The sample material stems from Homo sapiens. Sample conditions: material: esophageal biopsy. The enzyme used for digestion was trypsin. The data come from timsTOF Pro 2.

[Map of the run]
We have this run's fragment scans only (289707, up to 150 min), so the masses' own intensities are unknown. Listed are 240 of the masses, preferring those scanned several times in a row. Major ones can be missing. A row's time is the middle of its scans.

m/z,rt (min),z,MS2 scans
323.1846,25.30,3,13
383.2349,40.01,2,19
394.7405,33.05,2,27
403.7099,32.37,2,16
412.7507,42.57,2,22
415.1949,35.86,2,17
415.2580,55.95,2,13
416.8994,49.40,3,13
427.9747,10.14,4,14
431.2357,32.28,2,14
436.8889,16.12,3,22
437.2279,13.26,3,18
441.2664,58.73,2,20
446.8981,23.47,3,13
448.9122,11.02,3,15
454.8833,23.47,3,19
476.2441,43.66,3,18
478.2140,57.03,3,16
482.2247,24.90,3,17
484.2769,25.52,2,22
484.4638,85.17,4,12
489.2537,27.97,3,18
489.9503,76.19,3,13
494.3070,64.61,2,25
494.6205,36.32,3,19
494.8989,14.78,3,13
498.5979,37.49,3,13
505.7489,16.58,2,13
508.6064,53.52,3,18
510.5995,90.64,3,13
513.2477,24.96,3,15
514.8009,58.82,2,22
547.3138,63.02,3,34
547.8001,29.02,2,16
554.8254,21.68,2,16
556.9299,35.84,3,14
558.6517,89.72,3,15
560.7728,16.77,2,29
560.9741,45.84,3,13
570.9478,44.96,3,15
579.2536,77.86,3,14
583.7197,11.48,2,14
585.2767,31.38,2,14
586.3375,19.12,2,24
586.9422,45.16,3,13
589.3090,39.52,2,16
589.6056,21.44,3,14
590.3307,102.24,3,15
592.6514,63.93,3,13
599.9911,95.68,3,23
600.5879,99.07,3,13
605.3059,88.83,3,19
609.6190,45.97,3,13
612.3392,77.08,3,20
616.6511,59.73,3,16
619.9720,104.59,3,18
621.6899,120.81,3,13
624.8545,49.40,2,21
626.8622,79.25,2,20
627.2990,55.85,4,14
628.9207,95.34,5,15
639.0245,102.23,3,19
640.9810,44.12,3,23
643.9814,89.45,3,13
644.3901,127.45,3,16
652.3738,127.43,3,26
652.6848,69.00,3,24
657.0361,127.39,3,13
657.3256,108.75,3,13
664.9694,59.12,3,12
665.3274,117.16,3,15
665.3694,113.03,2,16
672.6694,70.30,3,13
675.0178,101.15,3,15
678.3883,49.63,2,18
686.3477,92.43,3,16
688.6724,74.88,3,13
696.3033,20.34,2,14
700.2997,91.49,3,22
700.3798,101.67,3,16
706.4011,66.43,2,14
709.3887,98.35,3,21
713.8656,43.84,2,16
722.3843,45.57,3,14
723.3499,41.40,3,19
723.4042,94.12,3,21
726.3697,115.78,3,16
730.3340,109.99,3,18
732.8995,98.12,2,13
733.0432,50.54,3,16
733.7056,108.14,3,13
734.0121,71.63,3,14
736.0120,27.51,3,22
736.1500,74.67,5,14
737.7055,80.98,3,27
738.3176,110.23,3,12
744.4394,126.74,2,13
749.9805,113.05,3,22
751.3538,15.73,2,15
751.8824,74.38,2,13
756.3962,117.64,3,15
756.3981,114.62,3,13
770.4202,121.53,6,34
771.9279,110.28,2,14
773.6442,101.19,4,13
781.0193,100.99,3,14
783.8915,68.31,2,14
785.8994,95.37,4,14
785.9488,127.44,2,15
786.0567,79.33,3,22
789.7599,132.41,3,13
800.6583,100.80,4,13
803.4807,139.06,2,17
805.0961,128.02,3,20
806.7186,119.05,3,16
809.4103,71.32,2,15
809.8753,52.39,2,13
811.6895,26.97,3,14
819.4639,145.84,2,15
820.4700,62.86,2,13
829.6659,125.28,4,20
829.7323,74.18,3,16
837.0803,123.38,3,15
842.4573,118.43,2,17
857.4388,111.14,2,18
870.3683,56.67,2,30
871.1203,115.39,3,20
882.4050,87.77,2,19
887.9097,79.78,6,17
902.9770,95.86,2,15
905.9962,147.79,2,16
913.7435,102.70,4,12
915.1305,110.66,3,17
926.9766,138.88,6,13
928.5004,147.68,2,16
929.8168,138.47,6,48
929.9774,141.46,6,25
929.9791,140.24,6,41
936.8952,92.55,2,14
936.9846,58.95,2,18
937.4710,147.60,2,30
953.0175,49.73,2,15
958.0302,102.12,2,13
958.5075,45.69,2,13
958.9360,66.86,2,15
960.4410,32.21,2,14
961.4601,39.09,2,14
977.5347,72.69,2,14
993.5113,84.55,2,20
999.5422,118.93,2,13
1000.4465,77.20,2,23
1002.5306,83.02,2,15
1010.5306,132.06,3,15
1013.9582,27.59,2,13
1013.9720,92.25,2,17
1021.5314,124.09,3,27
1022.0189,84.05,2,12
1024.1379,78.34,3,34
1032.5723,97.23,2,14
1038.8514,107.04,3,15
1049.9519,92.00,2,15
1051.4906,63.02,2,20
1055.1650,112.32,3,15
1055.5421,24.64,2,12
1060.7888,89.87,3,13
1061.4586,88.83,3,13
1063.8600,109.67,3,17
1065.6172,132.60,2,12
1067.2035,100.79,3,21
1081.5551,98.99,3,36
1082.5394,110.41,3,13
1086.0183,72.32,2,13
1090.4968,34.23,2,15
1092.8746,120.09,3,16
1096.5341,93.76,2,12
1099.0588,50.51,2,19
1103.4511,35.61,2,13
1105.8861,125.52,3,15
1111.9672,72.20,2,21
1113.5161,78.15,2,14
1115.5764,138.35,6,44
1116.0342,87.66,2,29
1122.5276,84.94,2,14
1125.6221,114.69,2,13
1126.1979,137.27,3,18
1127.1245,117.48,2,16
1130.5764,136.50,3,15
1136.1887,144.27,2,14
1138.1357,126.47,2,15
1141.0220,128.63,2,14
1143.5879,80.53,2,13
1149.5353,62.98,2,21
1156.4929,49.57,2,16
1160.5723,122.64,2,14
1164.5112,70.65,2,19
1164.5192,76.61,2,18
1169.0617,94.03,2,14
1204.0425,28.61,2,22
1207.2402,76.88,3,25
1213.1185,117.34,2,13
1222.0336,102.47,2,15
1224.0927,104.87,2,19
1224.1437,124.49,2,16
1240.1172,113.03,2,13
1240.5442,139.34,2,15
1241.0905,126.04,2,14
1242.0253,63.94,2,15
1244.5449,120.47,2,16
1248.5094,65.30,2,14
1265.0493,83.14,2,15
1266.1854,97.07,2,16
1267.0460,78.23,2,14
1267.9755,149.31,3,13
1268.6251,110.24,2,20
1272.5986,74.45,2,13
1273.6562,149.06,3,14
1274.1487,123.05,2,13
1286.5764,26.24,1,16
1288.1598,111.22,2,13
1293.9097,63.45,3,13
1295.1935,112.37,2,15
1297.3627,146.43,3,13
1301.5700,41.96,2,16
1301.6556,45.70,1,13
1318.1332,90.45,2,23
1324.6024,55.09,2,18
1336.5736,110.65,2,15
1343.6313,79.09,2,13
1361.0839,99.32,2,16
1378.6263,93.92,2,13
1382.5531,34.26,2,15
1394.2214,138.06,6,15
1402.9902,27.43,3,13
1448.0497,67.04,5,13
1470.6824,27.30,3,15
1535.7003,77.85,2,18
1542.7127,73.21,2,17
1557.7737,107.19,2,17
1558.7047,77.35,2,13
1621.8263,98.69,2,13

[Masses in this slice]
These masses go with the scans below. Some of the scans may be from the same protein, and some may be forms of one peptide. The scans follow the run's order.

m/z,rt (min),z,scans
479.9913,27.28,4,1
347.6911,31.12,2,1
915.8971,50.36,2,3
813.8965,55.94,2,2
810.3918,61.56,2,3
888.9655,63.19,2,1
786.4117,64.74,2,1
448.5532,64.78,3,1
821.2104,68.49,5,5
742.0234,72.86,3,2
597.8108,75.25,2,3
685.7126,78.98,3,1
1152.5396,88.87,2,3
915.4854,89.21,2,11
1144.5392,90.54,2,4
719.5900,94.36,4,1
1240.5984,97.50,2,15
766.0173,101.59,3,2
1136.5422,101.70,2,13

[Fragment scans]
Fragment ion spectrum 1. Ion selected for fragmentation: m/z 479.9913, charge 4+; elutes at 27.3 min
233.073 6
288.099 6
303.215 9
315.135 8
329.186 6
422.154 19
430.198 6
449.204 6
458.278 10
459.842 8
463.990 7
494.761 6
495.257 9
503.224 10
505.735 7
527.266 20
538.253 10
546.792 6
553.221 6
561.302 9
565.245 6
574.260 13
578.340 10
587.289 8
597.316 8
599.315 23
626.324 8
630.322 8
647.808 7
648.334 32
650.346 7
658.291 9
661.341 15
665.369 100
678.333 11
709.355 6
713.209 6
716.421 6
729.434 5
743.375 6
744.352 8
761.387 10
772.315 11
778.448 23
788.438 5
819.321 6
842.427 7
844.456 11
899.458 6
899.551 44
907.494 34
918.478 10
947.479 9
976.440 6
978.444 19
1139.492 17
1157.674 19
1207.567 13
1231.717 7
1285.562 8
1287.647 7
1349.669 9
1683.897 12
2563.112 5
Best candidate: MNGSLHQELKIEENFK
Certainty: strong
Runners-up: none
Peaks accounted for:
  503.22 b5
  505.74 b9(2+)
  626.32 b11(2+)

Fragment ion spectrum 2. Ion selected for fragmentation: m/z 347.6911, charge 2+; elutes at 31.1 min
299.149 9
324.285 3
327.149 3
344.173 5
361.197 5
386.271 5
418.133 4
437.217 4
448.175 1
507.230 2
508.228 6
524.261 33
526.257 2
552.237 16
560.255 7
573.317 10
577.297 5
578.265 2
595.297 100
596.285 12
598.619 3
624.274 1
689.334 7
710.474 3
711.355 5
Best candidate: VPAPPDV
Certainty: moderate
Runners-up: none
Peaks accounted for:
  595.30 y6
  577.30 b6

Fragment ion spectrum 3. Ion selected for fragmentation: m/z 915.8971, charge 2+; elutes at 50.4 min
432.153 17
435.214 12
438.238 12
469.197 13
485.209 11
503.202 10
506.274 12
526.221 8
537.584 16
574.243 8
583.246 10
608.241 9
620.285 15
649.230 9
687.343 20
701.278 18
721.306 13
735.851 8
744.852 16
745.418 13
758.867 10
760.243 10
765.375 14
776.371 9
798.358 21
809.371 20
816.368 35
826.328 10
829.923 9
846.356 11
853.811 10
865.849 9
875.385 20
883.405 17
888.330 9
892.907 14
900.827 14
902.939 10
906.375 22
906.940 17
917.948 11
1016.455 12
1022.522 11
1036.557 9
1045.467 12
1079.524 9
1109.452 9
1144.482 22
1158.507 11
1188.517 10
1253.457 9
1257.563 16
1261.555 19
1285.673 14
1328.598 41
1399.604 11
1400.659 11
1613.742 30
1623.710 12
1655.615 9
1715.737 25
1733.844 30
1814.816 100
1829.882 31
Best candidate: DTSGAAALEMM(diox)SQAM(ox)IR
Certainty: very weak
Runners-up: DTSGAAALEM(diox)MSQAM(ox)IR [very weak]
Peaks accounted for, assuming the first:
  506.27 y4
  1144.48 y9
  1257.56 y10
  1328.60 y11
  735.85 y13(2+)
  503.20 b6
  574.24 b7
  687.34 b8
  816.37 b9
  620.29 y10-H2O(2+)
  798.36 b9-H2O

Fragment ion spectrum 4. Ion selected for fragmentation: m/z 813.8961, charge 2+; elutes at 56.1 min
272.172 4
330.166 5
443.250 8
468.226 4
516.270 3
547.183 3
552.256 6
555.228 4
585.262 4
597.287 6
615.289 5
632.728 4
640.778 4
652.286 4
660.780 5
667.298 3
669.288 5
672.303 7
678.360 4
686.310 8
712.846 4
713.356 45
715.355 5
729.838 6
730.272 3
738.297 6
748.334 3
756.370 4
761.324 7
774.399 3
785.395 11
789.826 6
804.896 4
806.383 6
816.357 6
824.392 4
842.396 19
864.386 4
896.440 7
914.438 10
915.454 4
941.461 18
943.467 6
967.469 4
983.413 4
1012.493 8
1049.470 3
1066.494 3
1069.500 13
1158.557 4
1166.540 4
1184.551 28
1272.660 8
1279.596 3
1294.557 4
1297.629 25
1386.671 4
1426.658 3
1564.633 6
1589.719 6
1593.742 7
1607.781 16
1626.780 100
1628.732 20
Best candidate: SLELN(deam)GAVEPSEGAPR
Certainty: very strong
Runners-up: none
Peaks accounted for:
  272.17 y2
  713.36 y7
  842.40 y8
  941.46 y9
  1012.49 y10
  1069.50 y11
  1184.55 y12
  1297.63 y13
  1426.66 y14
  330.17 b3
  443.25 b4
  615.29 b6
  785.40 b8
  914.44 b9
  824.39 y8-H2O
  1166.54 y12-H2O
  1279.60 y13-H2O
  597.29 b6-H2O
  896.44 b9-H2O
  804.90 parent-H2O(2+)
  1626.78 parent

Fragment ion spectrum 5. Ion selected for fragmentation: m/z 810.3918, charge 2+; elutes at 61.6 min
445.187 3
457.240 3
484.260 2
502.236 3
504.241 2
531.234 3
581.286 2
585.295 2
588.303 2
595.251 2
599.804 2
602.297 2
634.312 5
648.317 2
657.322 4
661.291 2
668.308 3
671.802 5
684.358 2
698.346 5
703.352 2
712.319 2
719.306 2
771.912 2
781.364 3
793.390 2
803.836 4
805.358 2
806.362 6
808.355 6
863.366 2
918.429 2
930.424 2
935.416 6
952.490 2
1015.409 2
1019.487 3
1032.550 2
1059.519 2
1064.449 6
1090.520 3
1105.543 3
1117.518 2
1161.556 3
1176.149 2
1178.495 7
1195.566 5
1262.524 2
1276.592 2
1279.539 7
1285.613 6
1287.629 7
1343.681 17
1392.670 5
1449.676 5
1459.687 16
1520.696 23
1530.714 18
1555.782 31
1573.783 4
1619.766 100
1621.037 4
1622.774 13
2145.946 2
Best candidate: VPFDAATLHTSTAM(ox)AA
Certainty: very strong
Runners-up: none
Peaks accounted for:
  805.36 y8
  918.43 y9
  1019.49 y10
  1090.52 y11
  1161.56 y12
  581.29 y12(2+)
  1276.59 y13
  712.32 y14(2+)
  1520.70 y15
  952.49 b9
  1459.69 b14
  1530.71 b15
  1619.77 parent

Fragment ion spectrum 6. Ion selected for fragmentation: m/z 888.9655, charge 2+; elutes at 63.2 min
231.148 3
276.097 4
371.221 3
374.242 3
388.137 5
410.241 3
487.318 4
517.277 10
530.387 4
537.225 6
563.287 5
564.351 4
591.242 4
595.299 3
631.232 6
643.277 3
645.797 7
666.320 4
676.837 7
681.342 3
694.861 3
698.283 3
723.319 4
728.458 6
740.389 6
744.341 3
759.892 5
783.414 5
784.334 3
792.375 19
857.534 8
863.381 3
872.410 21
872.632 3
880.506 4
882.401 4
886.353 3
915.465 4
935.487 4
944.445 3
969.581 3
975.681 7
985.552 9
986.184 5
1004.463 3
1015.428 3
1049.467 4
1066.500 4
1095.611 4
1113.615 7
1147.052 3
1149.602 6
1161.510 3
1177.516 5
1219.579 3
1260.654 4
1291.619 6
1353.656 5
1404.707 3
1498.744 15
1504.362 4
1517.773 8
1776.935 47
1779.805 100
Best candidate: FLQQM(ox)QQEQIIQVK
Certainty: very strong
Runners-up: none
Peaks accounted for:
  374.24 y3
  487.32 y4
  728.46 y6
  985.55 y8
  1113.62 y9
  1260.65 y10
  694.86 y11(2+)
  517.28 b4
  792.38 b6
  1049.47 b8
  1177.52 b9
  1095.61 y9-H2O
  1498.74 y12-H2O

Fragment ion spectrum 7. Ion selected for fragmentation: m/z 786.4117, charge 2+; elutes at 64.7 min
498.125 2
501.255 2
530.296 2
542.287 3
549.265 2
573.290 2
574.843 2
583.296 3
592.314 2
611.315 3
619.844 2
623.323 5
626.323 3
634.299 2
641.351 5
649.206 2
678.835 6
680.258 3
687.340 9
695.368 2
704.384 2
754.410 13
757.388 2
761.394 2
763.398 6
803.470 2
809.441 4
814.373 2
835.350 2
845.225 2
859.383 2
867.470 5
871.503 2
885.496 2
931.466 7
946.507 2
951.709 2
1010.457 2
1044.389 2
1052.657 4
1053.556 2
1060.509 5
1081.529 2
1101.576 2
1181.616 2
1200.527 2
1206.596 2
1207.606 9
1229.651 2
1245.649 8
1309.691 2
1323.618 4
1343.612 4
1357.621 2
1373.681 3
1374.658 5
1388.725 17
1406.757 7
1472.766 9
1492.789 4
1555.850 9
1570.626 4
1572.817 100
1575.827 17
Best candidate: VVQGKEPAHLM(ox)SLF
Certainty: very strong
Runners-up: none
Peaks accounted for:
  626.32 y5
  931.47 y8
  1060.51 y9
  1245.65 y11
  623.32 y11(2+)
  1373.68 y12
  687.34 y12(2+)
  1472.77 y13
  641.35 b6
  809.44 b8
  946.51 b9
  530.30 b10(2+)
  1406.76 b13
  867.47 y8-CH4SO
  1309.69 y12-CH4SO
  678.84 y12-NH3(2+)
  1229.65 b12-CH4SO
  1388.73 b13-H2O
  695.37 b13-NH3(2+)
  754.41 parent-CH4SO(2+)

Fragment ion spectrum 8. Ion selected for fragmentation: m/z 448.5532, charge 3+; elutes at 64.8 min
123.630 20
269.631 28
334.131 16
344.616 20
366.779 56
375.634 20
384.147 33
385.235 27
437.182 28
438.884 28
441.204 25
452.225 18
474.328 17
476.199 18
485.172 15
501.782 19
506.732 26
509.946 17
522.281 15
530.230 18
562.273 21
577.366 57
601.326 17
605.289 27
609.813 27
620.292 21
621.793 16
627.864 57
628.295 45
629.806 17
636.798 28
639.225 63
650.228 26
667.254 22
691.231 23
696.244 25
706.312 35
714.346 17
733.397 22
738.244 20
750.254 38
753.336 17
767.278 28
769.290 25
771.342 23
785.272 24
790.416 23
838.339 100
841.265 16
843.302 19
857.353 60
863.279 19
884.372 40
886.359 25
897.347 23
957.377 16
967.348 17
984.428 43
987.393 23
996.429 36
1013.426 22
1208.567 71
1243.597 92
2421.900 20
Best candidate: no reliable match

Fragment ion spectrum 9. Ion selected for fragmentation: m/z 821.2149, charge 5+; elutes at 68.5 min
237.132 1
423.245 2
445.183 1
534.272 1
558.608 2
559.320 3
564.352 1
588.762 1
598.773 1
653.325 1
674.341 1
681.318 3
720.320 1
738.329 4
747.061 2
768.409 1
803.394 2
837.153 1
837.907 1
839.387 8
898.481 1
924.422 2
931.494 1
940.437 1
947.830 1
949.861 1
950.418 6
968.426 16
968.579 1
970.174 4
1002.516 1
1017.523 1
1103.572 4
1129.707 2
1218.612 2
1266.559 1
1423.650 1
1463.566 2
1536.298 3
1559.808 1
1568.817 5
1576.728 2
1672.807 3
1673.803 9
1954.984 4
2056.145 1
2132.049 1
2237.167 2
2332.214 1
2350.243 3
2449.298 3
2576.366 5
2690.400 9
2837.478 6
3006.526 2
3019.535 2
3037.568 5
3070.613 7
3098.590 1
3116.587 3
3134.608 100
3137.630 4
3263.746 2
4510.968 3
Best candidate: VHVSEEGTEPEAM(ox)LQVLGPKPALPAGTEDTAKEDAANRK
Certainty: very strong
Runners-up: none
Peaks accounted for:
  559.32 y5
  803.39 y7
  931.49 y8
  1002.52 y9
  1103.57 y10
  1218.61 y11
  674.34 y12(2+)
  1576.73 y15
  1673.80 y16
  558.61 y16(3+)
  1954.98 y19
  2237.17 y22
  2350.24 y23
  2449.30 y24
  2690.40 y26
  2837.48 y27
  970.17 y28(3+)
  3037.57 y29
  3134.61 y30
  237.13 b2
  681.32 b6
  738.33 b7
  839.39 b8
  968.43 b9
  2332.21 y23-H2O
  3019.54 y29-H2O
  3070.61 y30-CH4SO
  3116.59 y30-H2O
  534.27 b5-H2O
  720.32 b7-H2O
  950.42 b9-H2O
  588.76 b11-H2O(2+)
  653.33 a6
  940.44 a9

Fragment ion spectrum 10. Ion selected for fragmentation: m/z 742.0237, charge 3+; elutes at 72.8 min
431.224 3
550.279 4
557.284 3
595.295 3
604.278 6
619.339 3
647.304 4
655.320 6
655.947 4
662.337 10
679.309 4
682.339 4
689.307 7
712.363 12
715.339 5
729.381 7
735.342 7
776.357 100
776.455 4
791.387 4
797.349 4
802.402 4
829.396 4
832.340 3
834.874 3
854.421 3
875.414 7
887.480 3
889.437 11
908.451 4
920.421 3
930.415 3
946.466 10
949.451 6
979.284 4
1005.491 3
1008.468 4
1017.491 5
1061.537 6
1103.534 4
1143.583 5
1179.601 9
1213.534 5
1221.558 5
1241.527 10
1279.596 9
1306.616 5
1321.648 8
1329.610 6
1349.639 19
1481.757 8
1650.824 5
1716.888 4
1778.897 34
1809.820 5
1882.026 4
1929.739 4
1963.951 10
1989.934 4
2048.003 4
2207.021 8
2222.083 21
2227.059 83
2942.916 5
Best candidate: GDTSMLKPTLM(diox)AAVPEIM(ox)DR
Certainty: weak
Runners-up: none
Peaks accounted for:
  679.31 y5
  776.36 y6
  875.41 y7
  946.47 y8
  1017.49 y9
  647.30 y11(2+)
  604.28 b11(2+)
  1349.64 b13
  689.31 y12-NH3(2+)
  715.34 b7-H2O
  595.30 b11-H2O(2+)
  829.40 b16-NH3(2+)

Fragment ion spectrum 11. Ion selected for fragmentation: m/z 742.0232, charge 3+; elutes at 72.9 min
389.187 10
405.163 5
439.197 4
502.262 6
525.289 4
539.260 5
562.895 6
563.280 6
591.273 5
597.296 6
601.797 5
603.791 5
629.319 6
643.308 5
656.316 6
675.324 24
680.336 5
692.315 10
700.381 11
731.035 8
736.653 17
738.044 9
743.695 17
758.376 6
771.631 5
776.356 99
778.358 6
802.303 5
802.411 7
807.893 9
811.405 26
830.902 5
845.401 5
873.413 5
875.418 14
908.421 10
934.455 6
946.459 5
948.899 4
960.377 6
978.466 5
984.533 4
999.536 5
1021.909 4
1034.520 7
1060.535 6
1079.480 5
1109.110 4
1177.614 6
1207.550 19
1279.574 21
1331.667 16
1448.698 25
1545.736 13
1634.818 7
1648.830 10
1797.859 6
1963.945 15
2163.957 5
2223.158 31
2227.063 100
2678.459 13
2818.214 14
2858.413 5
Best candidate: GDTSMLKPTLM(diox)AAVPEIM(ox)DR
Certainty: very weak
Runners-up: GDTSM(diox)LKPTLMAAVPEIM(ox)DR [very weak]
Peaks accounted for, assuming the first:
  776.36 y6
  875.42 y7
  946.46 y8
  1207.55 b11
  675.32 b13(2+)
  1448.70 b14
  1545.74 b15

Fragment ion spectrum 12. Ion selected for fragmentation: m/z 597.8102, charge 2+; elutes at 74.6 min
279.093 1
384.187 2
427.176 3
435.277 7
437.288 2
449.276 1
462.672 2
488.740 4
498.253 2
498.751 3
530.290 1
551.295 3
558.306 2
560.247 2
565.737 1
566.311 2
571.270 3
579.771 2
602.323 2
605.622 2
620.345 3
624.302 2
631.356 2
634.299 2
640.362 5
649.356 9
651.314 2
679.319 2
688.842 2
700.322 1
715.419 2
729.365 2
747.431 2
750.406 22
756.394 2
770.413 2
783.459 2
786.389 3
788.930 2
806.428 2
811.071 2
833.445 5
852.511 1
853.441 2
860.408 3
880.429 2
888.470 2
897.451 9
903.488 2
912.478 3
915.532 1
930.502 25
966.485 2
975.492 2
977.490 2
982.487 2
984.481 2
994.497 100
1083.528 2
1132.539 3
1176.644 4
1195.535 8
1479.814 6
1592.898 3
Best candidate: SIPM(ox)TVDFIR
Certainty: very strong
Runners-up: none
Peaks accounted for:
  435.28 y3
  649.36 y5
  750.41 y6
  897.45 y7
  994.50 y8
  631.36 y5-H2O
  833.45 y7-CH4SO
  880.43 y7-NH3
  930.50 y8-CH4SO
  977.49 y8-NH3
  488.74 y8-H2O(2+)

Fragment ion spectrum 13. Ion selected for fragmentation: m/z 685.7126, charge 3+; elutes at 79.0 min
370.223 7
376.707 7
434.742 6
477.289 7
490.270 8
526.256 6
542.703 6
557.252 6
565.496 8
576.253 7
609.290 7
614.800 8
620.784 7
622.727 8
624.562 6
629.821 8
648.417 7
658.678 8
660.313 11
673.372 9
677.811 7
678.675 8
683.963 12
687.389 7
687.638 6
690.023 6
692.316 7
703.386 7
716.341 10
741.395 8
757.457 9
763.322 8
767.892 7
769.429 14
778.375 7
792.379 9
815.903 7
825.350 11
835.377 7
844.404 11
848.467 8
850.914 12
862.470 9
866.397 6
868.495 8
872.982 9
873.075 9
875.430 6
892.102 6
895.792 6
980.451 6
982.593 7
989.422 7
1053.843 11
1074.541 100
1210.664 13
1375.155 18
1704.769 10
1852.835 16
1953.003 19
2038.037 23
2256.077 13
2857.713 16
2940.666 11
Best candidate: PKQTQVSVLPEGGETPLFK
Certainty: weak
Runners-up: none
Peaks accounted for:
  848.47 y8
  1074.54 y10
  769.43 b7
  868.50 b8
  434.74 b8(2+)
  376.71 b7-NH3(2+)
  767.89 b15-NH3(2+)
  872.98 b17-NH3(2+)

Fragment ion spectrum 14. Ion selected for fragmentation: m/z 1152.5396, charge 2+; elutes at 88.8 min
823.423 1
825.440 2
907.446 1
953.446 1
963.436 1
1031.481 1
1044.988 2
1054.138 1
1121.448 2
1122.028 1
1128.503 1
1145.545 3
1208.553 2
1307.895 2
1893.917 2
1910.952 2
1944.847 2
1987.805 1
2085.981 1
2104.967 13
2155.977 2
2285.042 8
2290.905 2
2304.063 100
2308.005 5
Best candidate: AQPVQVAEGSEPDGFW(diox)EALGGK
Certainty: very weak
Runners-up: none
Peaks accounted for:
  1208.55 y11
  2104.97 y20
  823.42 b8

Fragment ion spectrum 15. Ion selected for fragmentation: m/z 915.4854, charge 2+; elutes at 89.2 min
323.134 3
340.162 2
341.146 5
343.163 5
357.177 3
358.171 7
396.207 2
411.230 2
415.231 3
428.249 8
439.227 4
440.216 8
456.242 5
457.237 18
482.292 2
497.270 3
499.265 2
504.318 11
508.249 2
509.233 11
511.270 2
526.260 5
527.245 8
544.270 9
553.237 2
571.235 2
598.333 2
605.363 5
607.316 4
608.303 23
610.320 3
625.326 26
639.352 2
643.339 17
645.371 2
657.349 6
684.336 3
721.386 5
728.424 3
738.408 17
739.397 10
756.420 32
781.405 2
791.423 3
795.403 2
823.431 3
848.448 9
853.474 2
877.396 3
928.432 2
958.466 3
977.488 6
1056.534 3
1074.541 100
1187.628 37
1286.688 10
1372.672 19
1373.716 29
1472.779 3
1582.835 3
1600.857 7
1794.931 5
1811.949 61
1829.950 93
Best candidate: QTQVSVLPEGGETPLFK
Certainty: very strong
Runners-up: none
Peaks accounted for:
  504.32 y4
  605.36 y5
  791.42 y7
  848.45 y8
  977.49 y9
  1074.54 y10
  1187.63 y11
  1286.69 y12
  1373.72 y13
  1472.78 y14
  1600.86 y15
  358.17 b3
  457.24 b4
  544.27 b5
  643.34 b6
  756.42 b7
  853.47 b8
  1056.53 y10-H2O
  1582.84 y15-H2O
  340.16 b3-H2O
  341.15 b3-NH3
  439.23 b4-H2O
  440.22 b4-NH3
  526.26 b5-H2O
  527.25 b5-NH3
  625.33 b6-H2O
  738.41 b7-H2O
  739.40 b7-NH3
  728.42 a7
  1829.95 parent
  571.24 internal PEGGET

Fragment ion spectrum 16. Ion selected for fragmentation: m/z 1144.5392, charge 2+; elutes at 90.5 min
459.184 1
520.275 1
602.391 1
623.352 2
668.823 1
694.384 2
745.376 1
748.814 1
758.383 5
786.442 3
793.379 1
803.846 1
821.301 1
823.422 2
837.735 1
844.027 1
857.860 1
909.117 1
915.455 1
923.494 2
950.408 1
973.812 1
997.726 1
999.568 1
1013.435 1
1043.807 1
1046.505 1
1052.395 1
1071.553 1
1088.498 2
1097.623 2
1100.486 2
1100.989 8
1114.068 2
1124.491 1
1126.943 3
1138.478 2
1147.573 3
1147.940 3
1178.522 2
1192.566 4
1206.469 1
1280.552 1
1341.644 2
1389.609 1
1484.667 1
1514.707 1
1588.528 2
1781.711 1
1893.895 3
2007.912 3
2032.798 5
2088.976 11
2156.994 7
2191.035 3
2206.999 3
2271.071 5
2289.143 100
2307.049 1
Best candidate: unidentified

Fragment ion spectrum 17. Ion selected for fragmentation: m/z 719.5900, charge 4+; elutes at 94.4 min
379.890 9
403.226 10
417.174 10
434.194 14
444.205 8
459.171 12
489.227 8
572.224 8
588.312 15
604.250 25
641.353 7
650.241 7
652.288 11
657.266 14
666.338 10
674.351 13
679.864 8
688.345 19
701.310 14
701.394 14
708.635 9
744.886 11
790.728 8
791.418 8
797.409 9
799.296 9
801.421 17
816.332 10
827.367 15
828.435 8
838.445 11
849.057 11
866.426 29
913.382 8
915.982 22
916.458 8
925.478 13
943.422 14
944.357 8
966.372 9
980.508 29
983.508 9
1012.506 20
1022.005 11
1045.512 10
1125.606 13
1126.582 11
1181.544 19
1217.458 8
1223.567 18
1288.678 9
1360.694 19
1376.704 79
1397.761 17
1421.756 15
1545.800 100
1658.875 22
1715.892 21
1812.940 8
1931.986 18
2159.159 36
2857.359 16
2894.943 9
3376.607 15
Best candidate: NW(diox)RDPDQTDGLGLSYLSSHIANVER
Certainty: strong
Runners-up: none
Peaks accounted for:
  403.23 y3
  588.31 y5
  701.39 y6
  838.45 y7
  925.48 y8
  1012.51 y9
  1125.61 y10
  1288.68 y11
  688.35 y12(2+)
  744.89 y13(2+)
  1545.80 y14
  1658.88 y15
  1715.89 y16
  915.98 y17(2+)
  1931.99 y18
  489.23 b3
  604.25 b4
  701.31 b5
  816.33 b6
  1217.46 b10
  1812.94 y17-H2O
  1022.01 y19-NH3(2+)
  799.30 b6-NH3
  572.22 b9-NH3(2+)
  657.27 b11-NH3(2+)

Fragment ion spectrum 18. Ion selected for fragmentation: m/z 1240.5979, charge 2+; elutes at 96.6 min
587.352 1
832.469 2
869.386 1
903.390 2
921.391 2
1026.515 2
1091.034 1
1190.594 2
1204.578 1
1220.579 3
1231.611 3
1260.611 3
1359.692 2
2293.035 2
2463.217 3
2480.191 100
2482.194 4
Best candidate: VSN(deam)GAGTM(ox)SVSLVADENPFAQGALK
Certainty: weak
Runners-up: none
Peaks accounted for:
  587.35 y6
  1260.61 y12
  1359.69 y13
  921.39 b10
  1220.58 b13
  903.39 b10-H2O
  1231.61 parent-H2O(2+)
  2480.19 parent

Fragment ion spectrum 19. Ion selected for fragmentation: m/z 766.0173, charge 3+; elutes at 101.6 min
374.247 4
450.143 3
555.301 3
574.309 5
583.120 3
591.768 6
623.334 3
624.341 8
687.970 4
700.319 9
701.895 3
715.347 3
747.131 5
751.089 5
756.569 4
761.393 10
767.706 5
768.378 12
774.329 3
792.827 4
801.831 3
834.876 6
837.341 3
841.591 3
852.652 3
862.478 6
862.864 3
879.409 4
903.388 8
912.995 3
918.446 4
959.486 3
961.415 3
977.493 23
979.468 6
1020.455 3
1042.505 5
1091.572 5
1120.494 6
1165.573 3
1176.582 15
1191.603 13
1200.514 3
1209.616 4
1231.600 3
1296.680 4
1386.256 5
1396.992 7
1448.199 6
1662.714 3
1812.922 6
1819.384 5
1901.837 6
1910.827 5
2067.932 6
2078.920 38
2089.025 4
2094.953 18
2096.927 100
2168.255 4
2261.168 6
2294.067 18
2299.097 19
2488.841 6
Best candidate: unknown

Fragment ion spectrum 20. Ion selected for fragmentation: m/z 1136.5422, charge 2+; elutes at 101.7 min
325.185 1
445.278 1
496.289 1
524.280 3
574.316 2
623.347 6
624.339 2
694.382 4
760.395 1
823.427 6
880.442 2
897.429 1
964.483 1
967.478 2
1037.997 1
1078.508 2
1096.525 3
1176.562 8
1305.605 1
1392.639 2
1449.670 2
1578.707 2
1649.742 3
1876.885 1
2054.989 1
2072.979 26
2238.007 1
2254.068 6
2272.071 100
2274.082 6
Best candidate: AQPVQVAEGSEPDGFWEALGGK
Certainty: very strong
Runners-up: none
Peaks accounted for:
  445.28 y5
  574.32 y6
  760.40 y7
  964.48 y9
  1176.56 y11
  1305.61 y12
  1392.64 y13
  1449.67 y14
  1578.71 y15
  1649.74 y16
  2072.98 y20
  524.28 b5
  623.35 b6
  694.38 b7
  823.43 b8
  880.44 b9
  967.48 b10
  1096.53 b11
  2054.99 y20-H2O
  1078.51 b11-H2O
  496.29 a5
  2272.07 parent
  325.19 internal QPV

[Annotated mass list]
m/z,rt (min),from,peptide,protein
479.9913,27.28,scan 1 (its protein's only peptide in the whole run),MNGSLHQELKIEENFK,DENND3 (rests on one peptide)
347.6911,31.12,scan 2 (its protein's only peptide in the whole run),VPAPPDV (uncertain),"IKBKE, if the peptide is right (rests on one peptide)"
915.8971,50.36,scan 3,DTSGAAALEMM(diox)SQAM(ox)IR (only a guess),"PAF1, if the peptide is right"
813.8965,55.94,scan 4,SLELN(deam)GAVEPSEGAPR,STRN4
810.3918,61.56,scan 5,VPFDAATLHTSTAM(ox)AA,GSN
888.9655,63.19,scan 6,FLQQM(ox)QQEQIIQVK,EIF2D
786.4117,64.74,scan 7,VVQGKEPAHLM(ox)SLF,GSN
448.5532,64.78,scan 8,unknown,-
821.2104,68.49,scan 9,VHVSEEGTEPEAM(ox)LQVLGPKPALPAGTEDTAKEDAANRK,GSN
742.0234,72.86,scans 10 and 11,GDTSMLKPTLM(diox)AAVPEIM(ox)DR (only a guess),"ACSL3, if the peptide is right"
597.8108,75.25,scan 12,SIPM(ox)TVDFIR,HPRT1
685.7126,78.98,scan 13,PKQTQVSVLPEGGETPLFK (only a guess),"GSN, if the peptide is right"
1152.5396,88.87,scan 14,AQPVQVAEGSEPDGFW(diox)EALGGK (only a guess),"GSN, if the peptide is right"
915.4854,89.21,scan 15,QTQVSVLPEGGETPLFK,GSN
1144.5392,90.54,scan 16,unknown,-
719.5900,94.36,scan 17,NW(diox)RDPDQTDGLGLSYLSSHIANVER,GSN
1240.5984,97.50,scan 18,VSN(deam)GAGTM(ox)SVSLVADENPFAQGALK (only a guess),"GSN, if the peptide is right"
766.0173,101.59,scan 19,unknown,-
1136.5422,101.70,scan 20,AQPVQVAEGSEPDGFWEALGGK,GSN

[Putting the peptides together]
- Scans 5, 7, 9, 15, 17 and 20: 6 peptides of Gelsolin (GSN, P06396). These scans cover residues 258-296, 374-390, 395-435, 526-539 and 627-648 of its 782 residues. Scans 13, 14 and 18 may belong here too.